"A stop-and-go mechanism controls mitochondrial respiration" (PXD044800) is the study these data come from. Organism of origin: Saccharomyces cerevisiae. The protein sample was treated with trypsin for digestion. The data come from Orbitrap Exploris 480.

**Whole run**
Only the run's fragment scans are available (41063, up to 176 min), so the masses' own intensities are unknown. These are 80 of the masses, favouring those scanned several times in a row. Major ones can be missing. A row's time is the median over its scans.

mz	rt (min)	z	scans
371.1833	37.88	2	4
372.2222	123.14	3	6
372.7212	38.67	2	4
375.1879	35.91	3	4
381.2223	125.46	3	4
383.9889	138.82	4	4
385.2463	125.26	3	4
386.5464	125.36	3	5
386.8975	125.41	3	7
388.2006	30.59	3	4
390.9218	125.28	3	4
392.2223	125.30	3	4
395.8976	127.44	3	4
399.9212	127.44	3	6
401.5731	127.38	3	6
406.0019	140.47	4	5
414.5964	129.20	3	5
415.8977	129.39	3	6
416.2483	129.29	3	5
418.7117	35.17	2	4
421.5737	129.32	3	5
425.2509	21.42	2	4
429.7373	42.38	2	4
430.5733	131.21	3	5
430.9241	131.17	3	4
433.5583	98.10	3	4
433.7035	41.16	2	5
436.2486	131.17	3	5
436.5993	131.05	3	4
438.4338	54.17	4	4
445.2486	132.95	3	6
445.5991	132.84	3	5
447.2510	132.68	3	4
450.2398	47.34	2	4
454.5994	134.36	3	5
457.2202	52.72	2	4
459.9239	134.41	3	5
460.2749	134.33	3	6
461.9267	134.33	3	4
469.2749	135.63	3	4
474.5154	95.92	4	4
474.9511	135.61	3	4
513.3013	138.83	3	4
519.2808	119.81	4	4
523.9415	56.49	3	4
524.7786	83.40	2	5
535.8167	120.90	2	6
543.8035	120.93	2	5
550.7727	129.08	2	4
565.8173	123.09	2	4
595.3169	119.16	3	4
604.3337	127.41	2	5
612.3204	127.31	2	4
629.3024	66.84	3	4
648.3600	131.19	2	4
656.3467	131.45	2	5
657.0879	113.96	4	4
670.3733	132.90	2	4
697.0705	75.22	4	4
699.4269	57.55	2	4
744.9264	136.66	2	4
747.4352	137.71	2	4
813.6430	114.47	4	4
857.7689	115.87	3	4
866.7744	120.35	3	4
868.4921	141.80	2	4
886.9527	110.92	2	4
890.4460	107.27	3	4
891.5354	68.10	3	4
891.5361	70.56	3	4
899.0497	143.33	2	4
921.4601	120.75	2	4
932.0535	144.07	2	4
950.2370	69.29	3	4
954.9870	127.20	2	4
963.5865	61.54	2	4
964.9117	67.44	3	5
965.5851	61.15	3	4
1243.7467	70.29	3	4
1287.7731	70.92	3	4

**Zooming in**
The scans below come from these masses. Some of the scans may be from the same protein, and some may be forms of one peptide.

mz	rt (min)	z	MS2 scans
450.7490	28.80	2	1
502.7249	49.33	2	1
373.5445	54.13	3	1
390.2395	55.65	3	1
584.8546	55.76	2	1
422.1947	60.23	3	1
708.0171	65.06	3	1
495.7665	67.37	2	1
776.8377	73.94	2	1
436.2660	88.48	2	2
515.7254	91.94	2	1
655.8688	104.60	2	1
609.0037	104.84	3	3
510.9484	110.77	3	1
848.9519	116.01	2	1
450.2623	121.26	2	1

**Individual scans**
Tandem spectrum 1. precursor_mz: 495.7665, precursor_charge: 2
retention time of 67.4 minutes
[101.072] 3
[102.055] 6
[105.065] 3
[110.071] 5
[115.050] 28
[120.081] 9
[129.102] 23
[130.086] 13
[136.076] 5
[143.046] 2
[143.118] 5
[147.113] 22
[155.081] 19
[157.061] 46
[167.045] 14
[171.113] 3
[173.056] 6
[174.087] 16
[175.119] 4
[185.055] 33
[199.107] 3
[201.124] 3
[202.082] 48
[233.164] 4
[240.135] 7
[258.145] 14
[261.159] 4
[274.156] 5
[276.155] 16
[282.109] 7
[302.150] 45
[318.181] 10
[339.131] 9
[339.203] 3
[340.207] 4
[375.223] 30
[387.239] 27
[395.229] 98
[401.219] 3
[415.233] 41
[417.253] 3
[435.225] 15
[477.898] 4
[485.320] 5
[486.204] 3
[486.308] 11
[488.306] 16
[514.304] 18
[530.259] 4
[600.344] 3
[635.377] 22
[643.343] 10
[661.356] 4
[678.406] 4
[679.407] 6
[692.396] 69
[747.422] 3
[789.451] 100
Peptide matches:
1. SNPGFIVEK (prob. 99%)
Fragment ions: 102.055 = imm E, 120.081 = imm F, 129.102 = y1-H2O, 130.086 = y1-NH3, 147.113 = y1, 155.081 = internal PG, 174.087 = a2, 185.055 = b2-NH3, 202.082 = b2, 233.164 = internal FI-CO, 258.145 = y2-H2O, 261.159 = internal FI, 276.155 = y2, 282.109 = b3-NH3, 302.150 = internal PGF, 318.181 = internal GFI, 339.131 = b4-NH3, 375.223 = y3, 395.229 = y7^2, 415.233 = internal PGFI, 417.253 = internal GFIV, 488.306 = y4, 514.304 = internal PGFIV, 635.377 = y5, 643.343 = internal PGFIVE, 692.396 = y6, 789.451 = y7

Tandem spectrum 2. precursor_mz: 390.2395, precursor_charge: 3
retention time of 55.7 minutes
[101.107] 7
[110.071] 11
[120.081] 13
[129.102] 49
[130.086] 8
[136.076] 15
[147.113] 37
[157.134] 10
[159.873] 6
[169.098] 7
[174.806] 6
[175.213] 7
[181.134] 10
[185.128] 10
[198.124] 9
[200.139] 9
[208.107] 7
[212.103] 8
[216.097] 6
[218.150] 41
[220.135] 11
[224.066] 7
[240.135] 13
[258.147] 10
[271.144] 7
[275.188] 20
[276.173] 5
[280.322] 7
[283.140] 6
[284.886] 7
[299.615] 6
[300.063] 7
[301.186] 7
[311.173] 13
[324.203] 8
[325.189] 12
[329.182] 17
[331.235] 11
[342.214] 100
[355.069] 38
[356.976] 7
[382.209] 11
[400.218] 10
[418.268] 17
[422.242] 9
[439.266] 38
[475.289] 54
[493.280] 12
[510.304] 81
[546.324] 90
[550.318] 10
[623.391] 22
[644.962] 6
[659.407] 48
Peptide matches:
1. KVNPAIAGSLAK (prob. 99%)
Fragment ions: 101.107 = a1, 129.102 = y1-H2O, 130.086 = y1-NH3, 147.113 = y1, 157.134 = internal AI-CO, 169.098 = internal PA, 185.128 = internal AI, 200.139 = y2-H2O, 212.103 = internal NP, 216.097 = internal AGS, 218.150 = y2, 220.135 = b4^2, 240.135 = internal GSL-H2O, 258.147 = internal GSL, 283.140 = internal NPA, 311.173 = internal VNP, 324.203 = b3-H2O, 325.189 = b3-NH3, 329.182 = internal IAGS, 331.235 = y3, 342.214 = b3, 382.209 = internal VNPA, 418.268 = y4, 422.242 = b4-NH3, 439.266 = b4, 475.289 = y5, 493.280 = b5-NH3, 510.304 = b5, 546.324 = y6, 623.391 = b6, 659.407 = y7

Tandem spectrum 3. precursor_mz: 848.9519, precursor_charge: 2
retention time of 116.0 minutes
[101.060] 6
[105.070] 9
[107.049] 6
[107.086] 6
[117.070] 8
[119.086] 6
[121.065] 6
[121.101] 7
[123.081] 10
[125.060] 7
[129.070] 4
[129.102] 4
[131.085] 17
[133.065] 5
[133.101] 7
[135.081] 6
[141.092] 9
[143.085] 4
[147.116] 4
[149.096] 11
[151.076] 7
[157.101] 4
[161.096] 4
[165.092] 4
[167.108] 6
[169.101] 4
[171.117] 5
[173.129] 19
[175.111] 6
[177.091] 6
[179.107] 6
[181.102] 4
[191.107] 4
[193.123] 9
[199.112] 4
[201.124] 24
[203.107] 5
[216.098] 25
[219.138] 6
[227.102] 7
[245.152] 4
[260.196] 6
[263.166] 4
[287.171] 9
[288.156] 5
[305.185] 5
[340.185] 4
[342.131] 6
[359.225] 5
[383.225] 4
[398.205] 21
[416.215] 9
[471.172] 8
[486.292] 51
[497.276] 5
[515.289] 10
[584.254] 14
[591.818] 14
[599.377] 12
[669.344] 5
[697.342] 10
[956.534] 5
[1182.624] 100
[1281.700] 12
Peptide matches:
1. SLSQVPEDEILPELK (prob. 99%)
Fragment ions: 129.102 = y1-H2O, 173.129 = a2, 201.124 = b2, 216.098 = internal SQ, 227.102 = internal PE, 260.196 = y2, 288.156 = b3, 340.185 = internal LPE, 342.131 = internal PED, 398.205 = b4-H2O, 416.215 = b4, 471.172 = internal PEDE, 486.292 = y4, 497.276 = b5-H2O, 515.289 = b5, 584.254 = internal PEDEI, 591.818 = y10^2, 599.377 = y5, 697.342 = internal PEDEIL, 956.534 = y8, 1182.624 = y10, 1281.700 = y11

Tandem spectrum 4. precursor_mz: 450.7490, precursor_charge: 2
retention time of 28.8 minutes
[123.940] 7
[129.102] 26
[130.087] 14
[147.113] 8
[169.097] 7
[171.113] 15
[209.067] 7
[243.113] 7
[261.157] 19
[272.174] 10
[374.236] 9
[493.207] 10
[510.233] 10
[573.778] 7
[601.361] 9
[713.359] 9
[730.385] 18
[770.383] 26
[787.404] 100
Peptide matches:
1. IGNNQLNK (prob. 99%)
Fragment ions: 129.102 = y1-H2O, 130.087 = y1-NH3, 147.113 = y1, 171.113 = b2, 261.157 = y2, 374.236 = y3, 510.233 = b5-NH3, 713.359 = y6-NH3, 730.385 = y6, 770.383 = y7-NH3, 787.404 = y7

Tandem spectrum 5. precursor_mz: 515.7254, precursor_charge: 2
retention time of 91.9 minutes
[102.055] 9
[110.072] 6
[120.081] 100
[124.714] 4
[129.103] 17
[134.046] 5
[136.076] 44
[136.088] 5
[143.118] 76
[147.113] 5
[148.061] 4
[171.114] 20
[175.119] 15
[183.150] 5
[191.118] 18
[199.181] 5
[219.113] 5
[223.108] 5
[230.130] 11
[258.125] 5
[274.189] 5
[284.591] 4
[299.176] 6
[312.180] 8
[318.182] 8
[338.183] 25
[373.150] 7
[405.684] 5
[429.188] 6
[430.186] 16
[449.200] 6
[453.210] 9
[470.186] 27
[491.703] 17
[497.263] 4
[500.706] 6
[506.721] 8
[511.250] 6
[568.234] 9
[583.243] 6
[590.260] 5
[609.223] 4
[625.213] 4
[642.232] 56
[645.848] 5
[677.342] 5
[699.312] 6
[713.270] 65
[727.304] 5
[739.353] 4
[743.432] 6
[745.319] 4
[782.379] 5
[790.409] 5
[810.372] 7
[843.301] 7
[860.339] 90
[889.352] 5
Peptide matches:
1. GIFAGDINSD, carrying a sodium ion in place of a proton (+21.982 Da) at an undetermined site (prob. 90%)
Fragment ions: 120.081 = imm F, 134.046 = y1, 143.118 = a2, 171.114 = b2, 191.118 = internal FA-CO, 219.113 = internal FA, 318.182 = b3, 430.186 = y4-H2O, 506.721 = precursor-H2O^2, 583.243 = b6, 625.213 = y6-NH3, 642.232 = y6, 713.270 = y7, 782.379 = a8, 810.372 = b8, 843.301 = y8-NH3, 860.339 = y8

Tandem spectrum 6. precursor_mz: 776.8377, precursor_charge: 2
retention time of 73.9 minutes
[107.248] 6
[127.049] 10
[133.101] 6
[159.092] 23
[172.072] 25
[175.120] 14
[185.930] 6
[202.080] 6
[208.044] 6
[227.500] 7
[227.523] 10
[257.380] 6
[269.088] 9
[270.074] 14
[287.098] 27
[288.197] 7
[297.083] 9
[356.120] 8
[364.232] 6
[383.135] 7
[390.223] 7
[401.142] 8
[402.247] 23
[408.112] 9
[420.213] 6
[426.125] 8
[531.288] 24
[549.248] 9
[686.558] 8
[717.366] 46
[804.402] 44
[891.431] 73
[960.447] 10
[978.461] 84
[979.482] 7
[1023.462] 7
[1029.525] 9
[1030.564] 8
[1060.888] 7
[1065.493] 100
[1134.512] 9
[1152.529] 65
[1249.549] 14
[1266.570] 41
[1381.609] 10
Peptide matches:
1. NGDNSSSSSWENIR (prob. 99%)
Fragment ions: 159.092 = imm W, 172.072 = b2, 175.120 = y1, 202.080 = internal NS, 269.088 = b3-H2O, 270.074 = b3-NH3, 287.098 = b3, 383.135 = b4-H2O, 401.142 = b4, 402.247 = y3, 531.288 = y4, 717.366 = y5, 804.402 = y6, 891.431 = y7, 960.447 = y8-H2O, 978.461 = y8, 1065.493 = y9, 1134.512 = y10-H2O, 1152.529 = y10, 1249.549 = y11-NH3, 1266.570 = y11, 1381.609 = y12

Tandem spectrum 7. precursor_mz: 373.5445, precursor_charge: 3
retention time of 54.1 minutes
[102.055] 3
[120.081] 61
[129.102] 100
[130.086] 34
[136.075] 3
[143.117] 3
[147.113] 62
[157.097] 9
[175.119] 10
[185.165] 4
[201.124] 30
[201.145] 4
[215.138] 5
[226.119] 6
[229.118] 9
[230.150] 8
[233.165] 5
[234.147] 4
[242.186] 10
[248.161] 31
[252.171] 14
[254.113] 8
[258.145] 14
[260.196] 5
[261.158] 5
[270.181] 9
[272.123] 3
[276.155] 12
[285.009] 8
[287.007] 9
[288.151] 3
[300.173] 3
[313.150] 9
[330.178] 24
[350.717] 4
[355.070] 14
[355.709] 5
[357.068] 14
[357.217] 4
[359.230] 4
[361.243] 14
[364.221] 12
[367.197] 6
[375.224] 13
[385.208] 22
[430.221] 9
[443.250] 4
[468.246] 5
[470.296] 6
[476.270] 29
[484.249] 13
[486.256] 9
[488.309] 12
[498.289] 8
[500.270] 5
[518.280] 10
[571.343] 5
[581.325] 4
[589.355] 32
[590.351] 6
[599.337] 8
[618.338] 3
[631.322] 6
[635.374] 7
Compared with scan 1, this peptide measures about 128.09 Da heavier. The peaks in common include scan 1's y1, y2, y3, y4 and y5. Shifted by that mass: that scan's b2 to 330.178 (b3 here).
Peptide matches:
1. KSNPGFIVEK (prob. 99%)
Fragment ions: 102.055 = imm E, 120.081 = imm F, 129.102 = y1-H2O, 130.086 = y1-NH3, 147.113 = y1, 258.145 = y2-H2O, 276.155 = y2, 313.150 = b3-NH3, 330.178 = b3, 357.217 = y3-H2O, 375.224 = y3, 470.296 = y4-H2O, 484.249 = b5, 488.309 = y4, 631.322 = b6, 635.374 = y5

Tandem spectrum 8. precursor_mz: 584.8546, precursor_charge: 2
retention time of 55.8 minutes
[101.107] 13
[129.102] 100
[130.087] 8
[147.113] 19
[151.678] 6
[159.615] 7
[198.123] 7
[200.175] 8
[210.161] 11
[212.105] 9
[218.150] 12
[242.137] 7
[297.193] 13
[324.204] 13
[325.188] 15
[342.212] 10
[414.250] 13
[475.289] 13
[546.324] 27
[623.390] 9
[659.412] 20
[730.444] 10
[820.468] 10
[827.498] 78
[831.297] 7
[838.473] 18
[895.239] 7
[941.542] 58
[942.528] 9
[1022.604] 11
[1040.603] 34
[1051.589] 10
Same neutral mass as scan 2, at another charge and at about the same time. The peaks in common include that scan's b3, b6, y1, y2, y5, y6 and y7.
Peptide matches:
1. KVNPAIAGSLAK (prob. 99%)
Fragment ions: 101.107 = a1, 129.102 = y1-H2O, 130.087 = y1-NH3, 147.113 = y1, 200.175 = a2, 210.161 = b2-H2O, 212.105 = internal NP, 218.150 = y2, 324.204 = b3-H2O, 325.188 = b3-NH3, 342.212 = b3, 414.250 = y9^2, 475.289 = y5, 546.324 = y6, 623.390 = b6, 659.412 = y7, 730.444 = y8, 820.468 = b9-H2O, 827.498 = y9, 838.473 = b9, 941.542 = y10, 1022.604 = b11, 1040.603 = y11

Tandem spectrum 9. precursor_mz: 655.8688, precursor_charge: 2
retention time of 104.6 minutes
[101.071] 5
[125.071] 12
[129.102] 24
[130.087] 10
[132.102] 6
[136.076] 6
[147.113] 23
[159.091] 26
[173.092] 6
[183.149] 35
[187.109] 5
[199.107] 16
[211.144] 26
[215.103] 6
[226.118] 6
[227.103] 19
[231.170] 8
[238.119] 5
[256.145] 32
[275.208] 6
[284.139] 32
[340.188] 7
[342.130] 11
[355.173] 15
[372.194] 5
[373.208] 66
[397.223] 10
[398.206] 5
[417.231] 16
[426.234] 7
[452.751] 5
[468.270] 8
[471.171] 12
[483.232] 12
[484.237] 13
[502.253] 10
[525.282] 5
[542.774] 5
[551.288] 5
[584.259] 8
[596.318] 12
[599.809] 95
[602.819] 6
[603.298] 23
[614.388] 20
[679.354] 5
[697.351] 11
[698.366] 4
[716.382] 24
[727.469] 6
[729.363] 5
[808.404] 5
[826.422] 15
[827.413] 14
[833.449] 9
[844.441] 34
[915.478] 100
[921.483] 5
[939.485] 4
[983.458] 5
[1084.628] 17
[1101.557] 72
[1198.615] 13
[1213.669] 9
Peptide matches:
1. PEDEILPELKK (prob. 90%)
Fragment ions: 129.102 = y1-H2O, 130.087 = y1-NH3, 147.113 = y1, 199.107 = a2, 227.103 = b2, 275.208 = y2, 342.130 = b3, 471.171 = b4, 584.259 = b5, 614.388 = y5, 727.469 = y6, 1084.628 = y9, 1213.669 = y10

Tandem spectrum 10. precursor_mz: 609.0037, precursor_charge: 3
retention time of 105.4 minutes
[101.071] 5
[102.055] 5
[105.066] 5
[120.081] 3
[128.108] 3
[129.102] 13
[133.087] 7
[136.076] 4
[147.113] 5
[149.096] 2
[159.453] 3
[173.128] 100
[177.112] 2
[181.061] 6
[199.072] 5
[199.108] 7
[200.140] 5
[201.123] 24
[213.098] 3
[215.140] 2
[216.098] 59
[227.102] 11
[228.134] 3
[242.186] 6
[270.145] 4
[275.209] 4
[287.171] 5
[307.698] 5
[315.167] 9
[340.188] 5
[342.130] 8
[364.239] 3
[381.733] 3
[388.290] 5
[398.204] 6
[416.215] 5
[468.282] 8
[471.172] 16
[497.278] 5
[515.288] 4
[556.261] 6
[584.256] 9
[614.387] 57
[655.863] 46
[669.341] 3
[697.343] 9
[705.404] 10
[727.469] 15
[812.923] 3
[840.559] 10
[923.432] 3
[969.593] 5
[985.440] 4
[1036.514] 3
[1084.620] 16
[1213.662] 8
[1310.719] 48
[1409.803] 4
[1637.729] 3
Against scan 3, this peptide measures about 128.10 Da heavier. Recurring here: scan 3's b2, b4 and b5. Shifted by that mass: scan 3's y2 to 388.290 (y3 here), y4 to 614.387 (y5 here), y5 to 727.469 (y6 here), y8 to 1084.620 (y9 here), y10 to 1310.719 (y11 here).
Peptide matches:
1. SLSQVPEDEILPELKK (prob. 99%)
Fragment ions: 101.071 = imm Q, 102.055 = imm E, 129.102 = y1-H2O, 147.113 = y1, 173.128 = a2, 199.108 = internal PE-CO, 200.140 = internal QV-CO, 201.123 = b2, 216.098 = internal SQ, 227.102 = internal PE, 228.134 = internal QV, 242.186 = internal LK, 270.145 = b3-H2O, 275.209 = y2, 307.698 = y5^2, 315.167 = internal SQV, 340.188 = internal LPE, 342.130 = internal PED, 364.239 = y6^2, 388.290 = y3, 398.204 = b4-H2O, 416.215 = b4, 468.282 = internal PELK, 471.172 = internal PEDE, 497.278 = b5-H2O, 515.288 = b5, 584.256 = internal PEDEI, 614.387 = y5, 655.863 = y11^2, 697.343 = internal PEDEIL, 705.404 = y12^2, 727.469 = y6, 840.559 = y7, 969.593 = y8, 985.440 = b9, 1084.620 = y9, 1213.662 = y10, 1310.719 = y11, 1409.803 = y12

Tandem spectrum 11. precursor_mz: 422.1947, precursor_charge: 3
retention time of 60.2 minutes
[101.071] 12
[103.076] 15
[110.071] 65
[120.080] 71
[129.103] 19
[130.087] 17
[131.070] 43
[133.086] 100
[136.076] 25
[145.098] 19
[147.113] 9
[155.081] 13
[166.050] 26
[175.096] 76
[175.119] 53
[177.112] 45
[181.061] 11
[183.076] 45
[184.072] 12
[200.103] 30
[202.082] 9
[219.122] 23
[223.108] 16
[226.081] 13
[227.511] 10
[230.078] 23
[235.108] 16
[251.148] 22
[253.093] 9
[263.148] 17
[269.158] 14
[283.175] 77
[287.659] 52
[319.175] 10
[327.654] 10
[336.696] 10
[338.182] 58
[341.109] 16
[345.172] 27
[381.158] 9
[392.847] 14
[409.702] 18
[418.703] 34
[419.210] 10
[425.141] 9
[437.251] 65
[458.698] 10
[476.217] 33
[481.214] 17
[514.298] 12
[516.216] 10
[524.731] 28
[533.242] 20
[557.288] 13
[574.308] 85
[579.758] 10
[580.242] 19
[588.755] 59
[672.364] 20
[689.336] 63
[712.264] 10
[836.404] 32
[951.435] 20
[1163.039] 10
Peptide matches:
1. AQNDFDHVYR (prob. 99%)
Fragment ions: 101.071 = imm Q, 110.071 = imm H, 120.080 = imm F, 136.076 = imm Y, 175.119 = y1, 183.076 = b2-NH3, 200.103 = b2, 202.082 = internal ND-CO, 230.078 = internal ND, 253.093 = internal DH, 287.659 = y4^2, 338.182 = y2, 345.172 = y5^2, 409.702 = y6-H2O^2, 418.703 = y6^2, 437.251 = y3, 476.217 = y7^2, 524.731 = y8-NH3^2, 533.242 = y8^2, 557.288 = y4-NH3, 574.308 = y4, 588.755 = y9-NH3^2, 689.336 = y5, 836.404 = y6, 951.435 = y7

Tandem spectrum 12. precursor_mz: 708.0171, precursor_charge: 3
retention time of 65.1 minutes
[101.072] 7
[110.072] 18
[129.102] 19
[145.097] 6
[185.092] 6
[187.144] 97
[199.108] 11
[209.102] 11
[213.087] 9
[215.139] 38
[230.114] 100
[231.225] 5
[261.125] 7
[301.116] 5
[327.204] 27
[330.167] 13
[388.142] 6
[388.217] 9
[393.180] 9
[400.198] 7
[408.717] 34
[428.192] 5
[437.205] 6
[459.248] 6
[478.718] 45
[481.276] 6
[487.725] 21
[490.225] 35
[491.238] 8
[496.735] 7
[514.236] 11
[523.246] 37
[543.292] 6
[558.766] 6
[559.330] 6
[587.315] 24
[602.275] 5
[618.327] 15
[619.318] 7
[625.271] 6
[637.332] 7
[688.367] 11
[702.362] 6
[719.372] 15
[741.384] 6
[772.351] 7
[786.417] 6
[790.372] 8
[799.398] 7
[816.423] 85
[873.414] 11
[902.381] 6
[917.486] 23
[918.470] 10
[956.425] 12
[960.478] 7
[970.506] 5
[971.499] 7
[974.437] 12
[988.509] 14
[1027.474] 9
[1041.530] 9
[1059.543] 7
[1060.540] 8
Peptide matches:
1. TLDGQSSTTTAAATPTKPYPN (prob. 99%)
Fragment ions: 101.072 = imm Q, 187.144 = a2, 199.108 = internal TP, 213.087 = y2-NH3, 215.139 = b2, 230.114 = y2, 261.125 = internal PY, 301.116 = internal DGQ, 327.204 = internal PTK, 330.167 = b3, 393.180 = y3, 400.198 = y7-NH3^2, 408.717 = y7^2, 459.248 = y8^2, 490.225 = y4, 602.275 = b6, 618.327 = y5, 719.372 = y6, 772.351 = b8-H2O, 790.372 = b8, 799.398 = y7-NH3, 816.423 = y7, 917.486 = y8, 970.506 = y9-H2O, 971.499 = y9-NH3, 974.437 = b10-H2O, 988.509 = y9, 1041.530 = y10-H2O, 1059.543 = y10, 1060.540 = y10 13C

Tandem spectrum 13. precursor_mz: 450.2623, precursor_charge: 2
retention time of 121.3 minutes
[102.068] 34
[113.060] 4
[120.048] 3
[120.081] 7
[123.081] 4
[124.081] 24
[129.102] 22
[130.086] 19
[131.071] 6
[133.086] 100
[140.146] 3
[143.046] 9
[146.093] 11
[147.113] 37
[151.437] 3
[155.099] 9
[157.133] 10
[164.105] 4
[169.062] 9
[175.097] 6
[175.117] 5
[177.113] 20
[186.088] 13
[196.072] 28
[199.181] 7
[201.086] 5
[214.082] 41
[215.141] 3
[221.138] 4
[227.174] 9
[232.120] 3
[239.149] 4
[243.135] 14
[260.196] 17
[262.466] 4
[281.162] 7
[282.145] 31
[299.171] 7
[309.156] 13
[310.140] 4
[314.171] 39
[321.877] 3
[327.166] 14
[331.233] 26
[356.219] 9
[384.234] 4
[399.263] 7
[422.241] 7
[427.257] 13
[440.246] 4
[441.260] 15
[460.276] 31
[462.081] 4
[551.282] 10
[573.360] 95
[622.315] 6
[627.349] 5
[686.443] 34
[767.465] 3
Peptide matches:
1. (+27.99)-NALLEAIK (prob. 65%)
Fragment ions: 129.102 = y1-H2O, 130.086 = y1-NH3, 143.046 = b1, 147.113 = y1, 186.088 = a2, 196.072 = b2-H2O, 199.181 = internal LL-CO, 201.086 = internal EA, 214.082 = b2, 215.141 = internal LE-CO, 227.174 = internal LL, 243.135 = internal LE, 260.196 = y2, 299.171 = a3, 309.156 = b3-H2O, 310.140 = b3-NH3, 314.171 = internal LEA, 327.166 = b3, 331.233 = y3, 356.219 = internal LLE, 422.241 = b4-H2O, 427.257 = internal ALLE, 440.246 = b4, 441.260 = precursor-H2O^2, 460.276 = y4, 551.282 = b5-H2O, 573.360 = y5, 622.315 = b6-H2O, 686.443 = y6

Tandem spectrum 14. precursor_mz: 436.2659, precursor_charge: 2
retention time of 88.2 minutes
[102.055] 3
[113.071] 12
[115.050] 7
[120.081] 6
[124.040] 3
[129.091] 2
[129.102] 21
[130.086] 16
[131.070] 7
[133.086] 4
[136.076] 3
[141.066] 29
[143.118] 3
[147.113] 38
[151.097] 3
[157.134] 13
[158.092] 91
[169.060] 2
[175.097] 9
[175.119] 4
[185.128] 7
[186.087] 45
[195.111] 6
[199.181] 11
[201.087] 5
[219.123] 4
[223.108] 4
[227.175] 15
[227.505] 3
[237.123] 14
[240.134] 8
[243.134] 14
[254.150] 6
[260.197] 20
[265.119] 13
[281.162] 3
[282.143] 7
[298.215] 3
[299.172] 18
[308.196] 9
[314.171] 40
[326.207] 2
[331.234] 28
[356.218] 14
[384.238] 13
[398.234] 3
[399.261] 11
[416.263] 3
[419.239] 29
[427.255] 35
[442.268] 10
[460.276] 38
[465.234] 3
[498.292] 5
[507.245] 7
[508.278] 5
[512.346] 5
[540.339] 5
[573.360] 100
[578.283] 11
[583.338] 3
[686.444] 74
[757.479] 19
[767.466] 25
Peptide matches:
1. NALLEAIK (prob. 99%)
Fragment ions: 102.055 = imm E, 129.102 = y1-H2O, 130.086 = y1-NH3, 147.113 = y1, 157.134 = internal AL-CO, 158.092 = a2, 169.060 = b2-NH3, 185.128 = internal AL, 186.087 = b2, 199.181 = internal LL-CO, 201.087 = internal EA, 227.175 = internal LL, 243.134 = internal LE, 260.197 = y2, 281.162 = b3-H2O, 282.143 = b3-NH3, 298.215 = internal ALL, 299.172 = b3, 314.171 = internal LEA, 331.234 = y3, 356.218 = internal LLE, 427.255 = internal ALLE, 442.268 = y4-H2O, 460.276 = y4, 573.360 = y5, 686.444 = y6, 757.479 = y7

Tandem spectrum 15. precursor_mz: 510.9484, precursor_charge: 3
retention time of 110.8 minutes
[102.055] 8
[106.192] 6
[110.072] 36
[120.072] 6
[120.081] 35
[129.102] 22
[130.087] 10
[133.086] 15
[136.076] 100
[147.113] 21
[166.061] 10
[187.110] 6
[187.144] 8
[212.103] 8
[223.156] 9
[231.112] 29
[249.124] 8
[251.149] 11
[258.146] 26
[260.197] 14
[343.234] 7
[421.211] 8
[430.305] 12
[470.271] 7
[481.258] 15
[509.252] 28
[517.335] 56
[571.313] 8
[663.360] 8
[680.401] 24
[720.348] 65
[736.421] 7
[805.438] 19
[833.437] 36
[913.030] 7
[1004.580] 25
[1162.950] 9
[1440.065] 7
Peptide matches:
1. EFIHPNLYSGLIK (prob. 99%)
Fragment ions: 102.055 = a1, 110.072 = imm H, 120.081 = imm F, 129.102 = y1-H2O, 130.087 = y1-NH3, 136.076 = imm Y, 147.113 = y1, 187.144 = y3^2, 212.103 = internal PN, 223.156 = internal IH-CO, 249.124 = a2, 251.149 = internal IH, 258.146 = internal SGL, 260.197 = y2, 421.211 = internal LYSG, 430.305 = y4, 509.252 = b4-H2O, 517.335 = y5, 680.401 = y6, 720.348 = b6-H2O, 833.437 = b7-H2O, 1004.580 = y9

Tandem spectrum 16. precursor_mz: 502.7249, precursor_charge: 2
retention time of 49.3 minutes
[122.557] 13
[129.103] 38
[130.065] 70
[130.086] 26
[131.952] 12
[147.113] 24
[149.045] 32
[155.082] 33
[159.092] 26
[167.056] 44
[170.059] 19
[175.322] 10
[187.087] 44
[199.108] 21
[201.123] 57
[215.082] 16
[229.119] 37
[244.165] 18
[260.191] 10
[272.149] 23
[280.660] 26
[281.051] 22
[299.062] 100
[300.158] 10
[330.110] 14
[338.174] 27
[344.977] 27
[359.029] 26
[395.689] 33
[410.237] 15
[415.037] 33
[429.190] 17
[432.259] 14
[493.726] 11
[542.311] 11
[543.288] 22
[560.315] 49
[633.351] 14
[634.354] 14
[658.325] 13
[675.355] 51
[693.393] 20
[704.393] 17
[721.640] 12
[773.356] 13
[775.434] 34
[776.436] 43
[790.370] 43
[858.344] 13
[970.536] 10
Peptide matches:
1. (+27.99)-WDDQREK (prob. 80%)
Fragment ions: 129.103 = y1-H2O, 130.086 = y1-NH3, 147.113 = y1, 159.092 = imm W, 187.087 = a1, 215.082 = b1, 272.149 = y4-NH3^2, 280.660 = y4^2, 330.110 = b2, 338.174 = y5^2, 395.689 = y6^2, 432.259 = y3, 493.726 = precursor-H2O^2, 542.311 = y4-H2O, 543.288 = y4-NH3, 560.315 = y4, 658.325 = y5-NH3, 675.355 = y5, 773.356 = y6-NH3, 790.370 = y6, 858.344 = b6

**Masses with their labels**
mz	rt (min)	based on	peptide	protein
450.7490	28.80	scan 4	IGNNQLNK	RMD9
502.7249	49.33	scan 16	(+27.99)-WDDQREK (uncertain)	COX12, if the peptide is right
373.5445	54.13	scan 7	KSNPGFIVEK	MRPL33
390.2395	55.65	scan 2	KVNPAIAGSLAK	MRPL33
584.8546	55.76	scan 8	KVNPAIAGSLAK	MRPL33
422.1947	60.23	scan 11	AQNDFDHVYR	RMD9
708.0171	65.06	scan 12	TLDGQSSTTTAAATPTKPYPN	MRP4
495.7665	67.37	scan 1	SNPGFIVEK	MRPL33
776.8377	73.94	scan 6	NGDNSSSSSWENIR	YIL077C
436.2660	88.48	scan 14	NALLEAIK	MRP4
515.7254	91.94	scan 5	GIFAGDINSD plus a sodium ion in place of a proton (+21.982 Da), site not determined	COX12
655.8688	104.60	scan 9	PEDEILPELKK	MRP4
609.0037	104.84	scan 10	SLSQVPEDEILPELKK	MRP4
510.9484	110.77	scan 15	EFIHPNLYSGLIK	RMD9
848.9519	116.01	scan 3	SLSQVPEDEILPELK	MRP4
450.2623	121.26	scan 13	(+27.99)-NALLEAIK (uncertain)	MRP4, if the peptide is right

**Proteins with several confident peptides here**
- Scans 1, 2, 7 and 8: 3 peptides of Large ribosomal subunit protein uL30m (MRPL33, P20084). These scans cover residues 38-49 and 73-82 of its 86 residues.
- Scans 3, 9, 10, 12 and 14: 5 peptides of Small ribosomal subunit protein uS2m (MRP4, P32902). These scans cover residues 60-75, 111-131 and 330-337 of its 394 residues. Scan 13 may belong here too.
- Scans 4, 11 and 15: 3 peptides of RNA-binding protein RMD9, mitochondrial (RMD9, P53140). These scans cover residues 112-119, 284-296 and 376-385 of its 646 residues.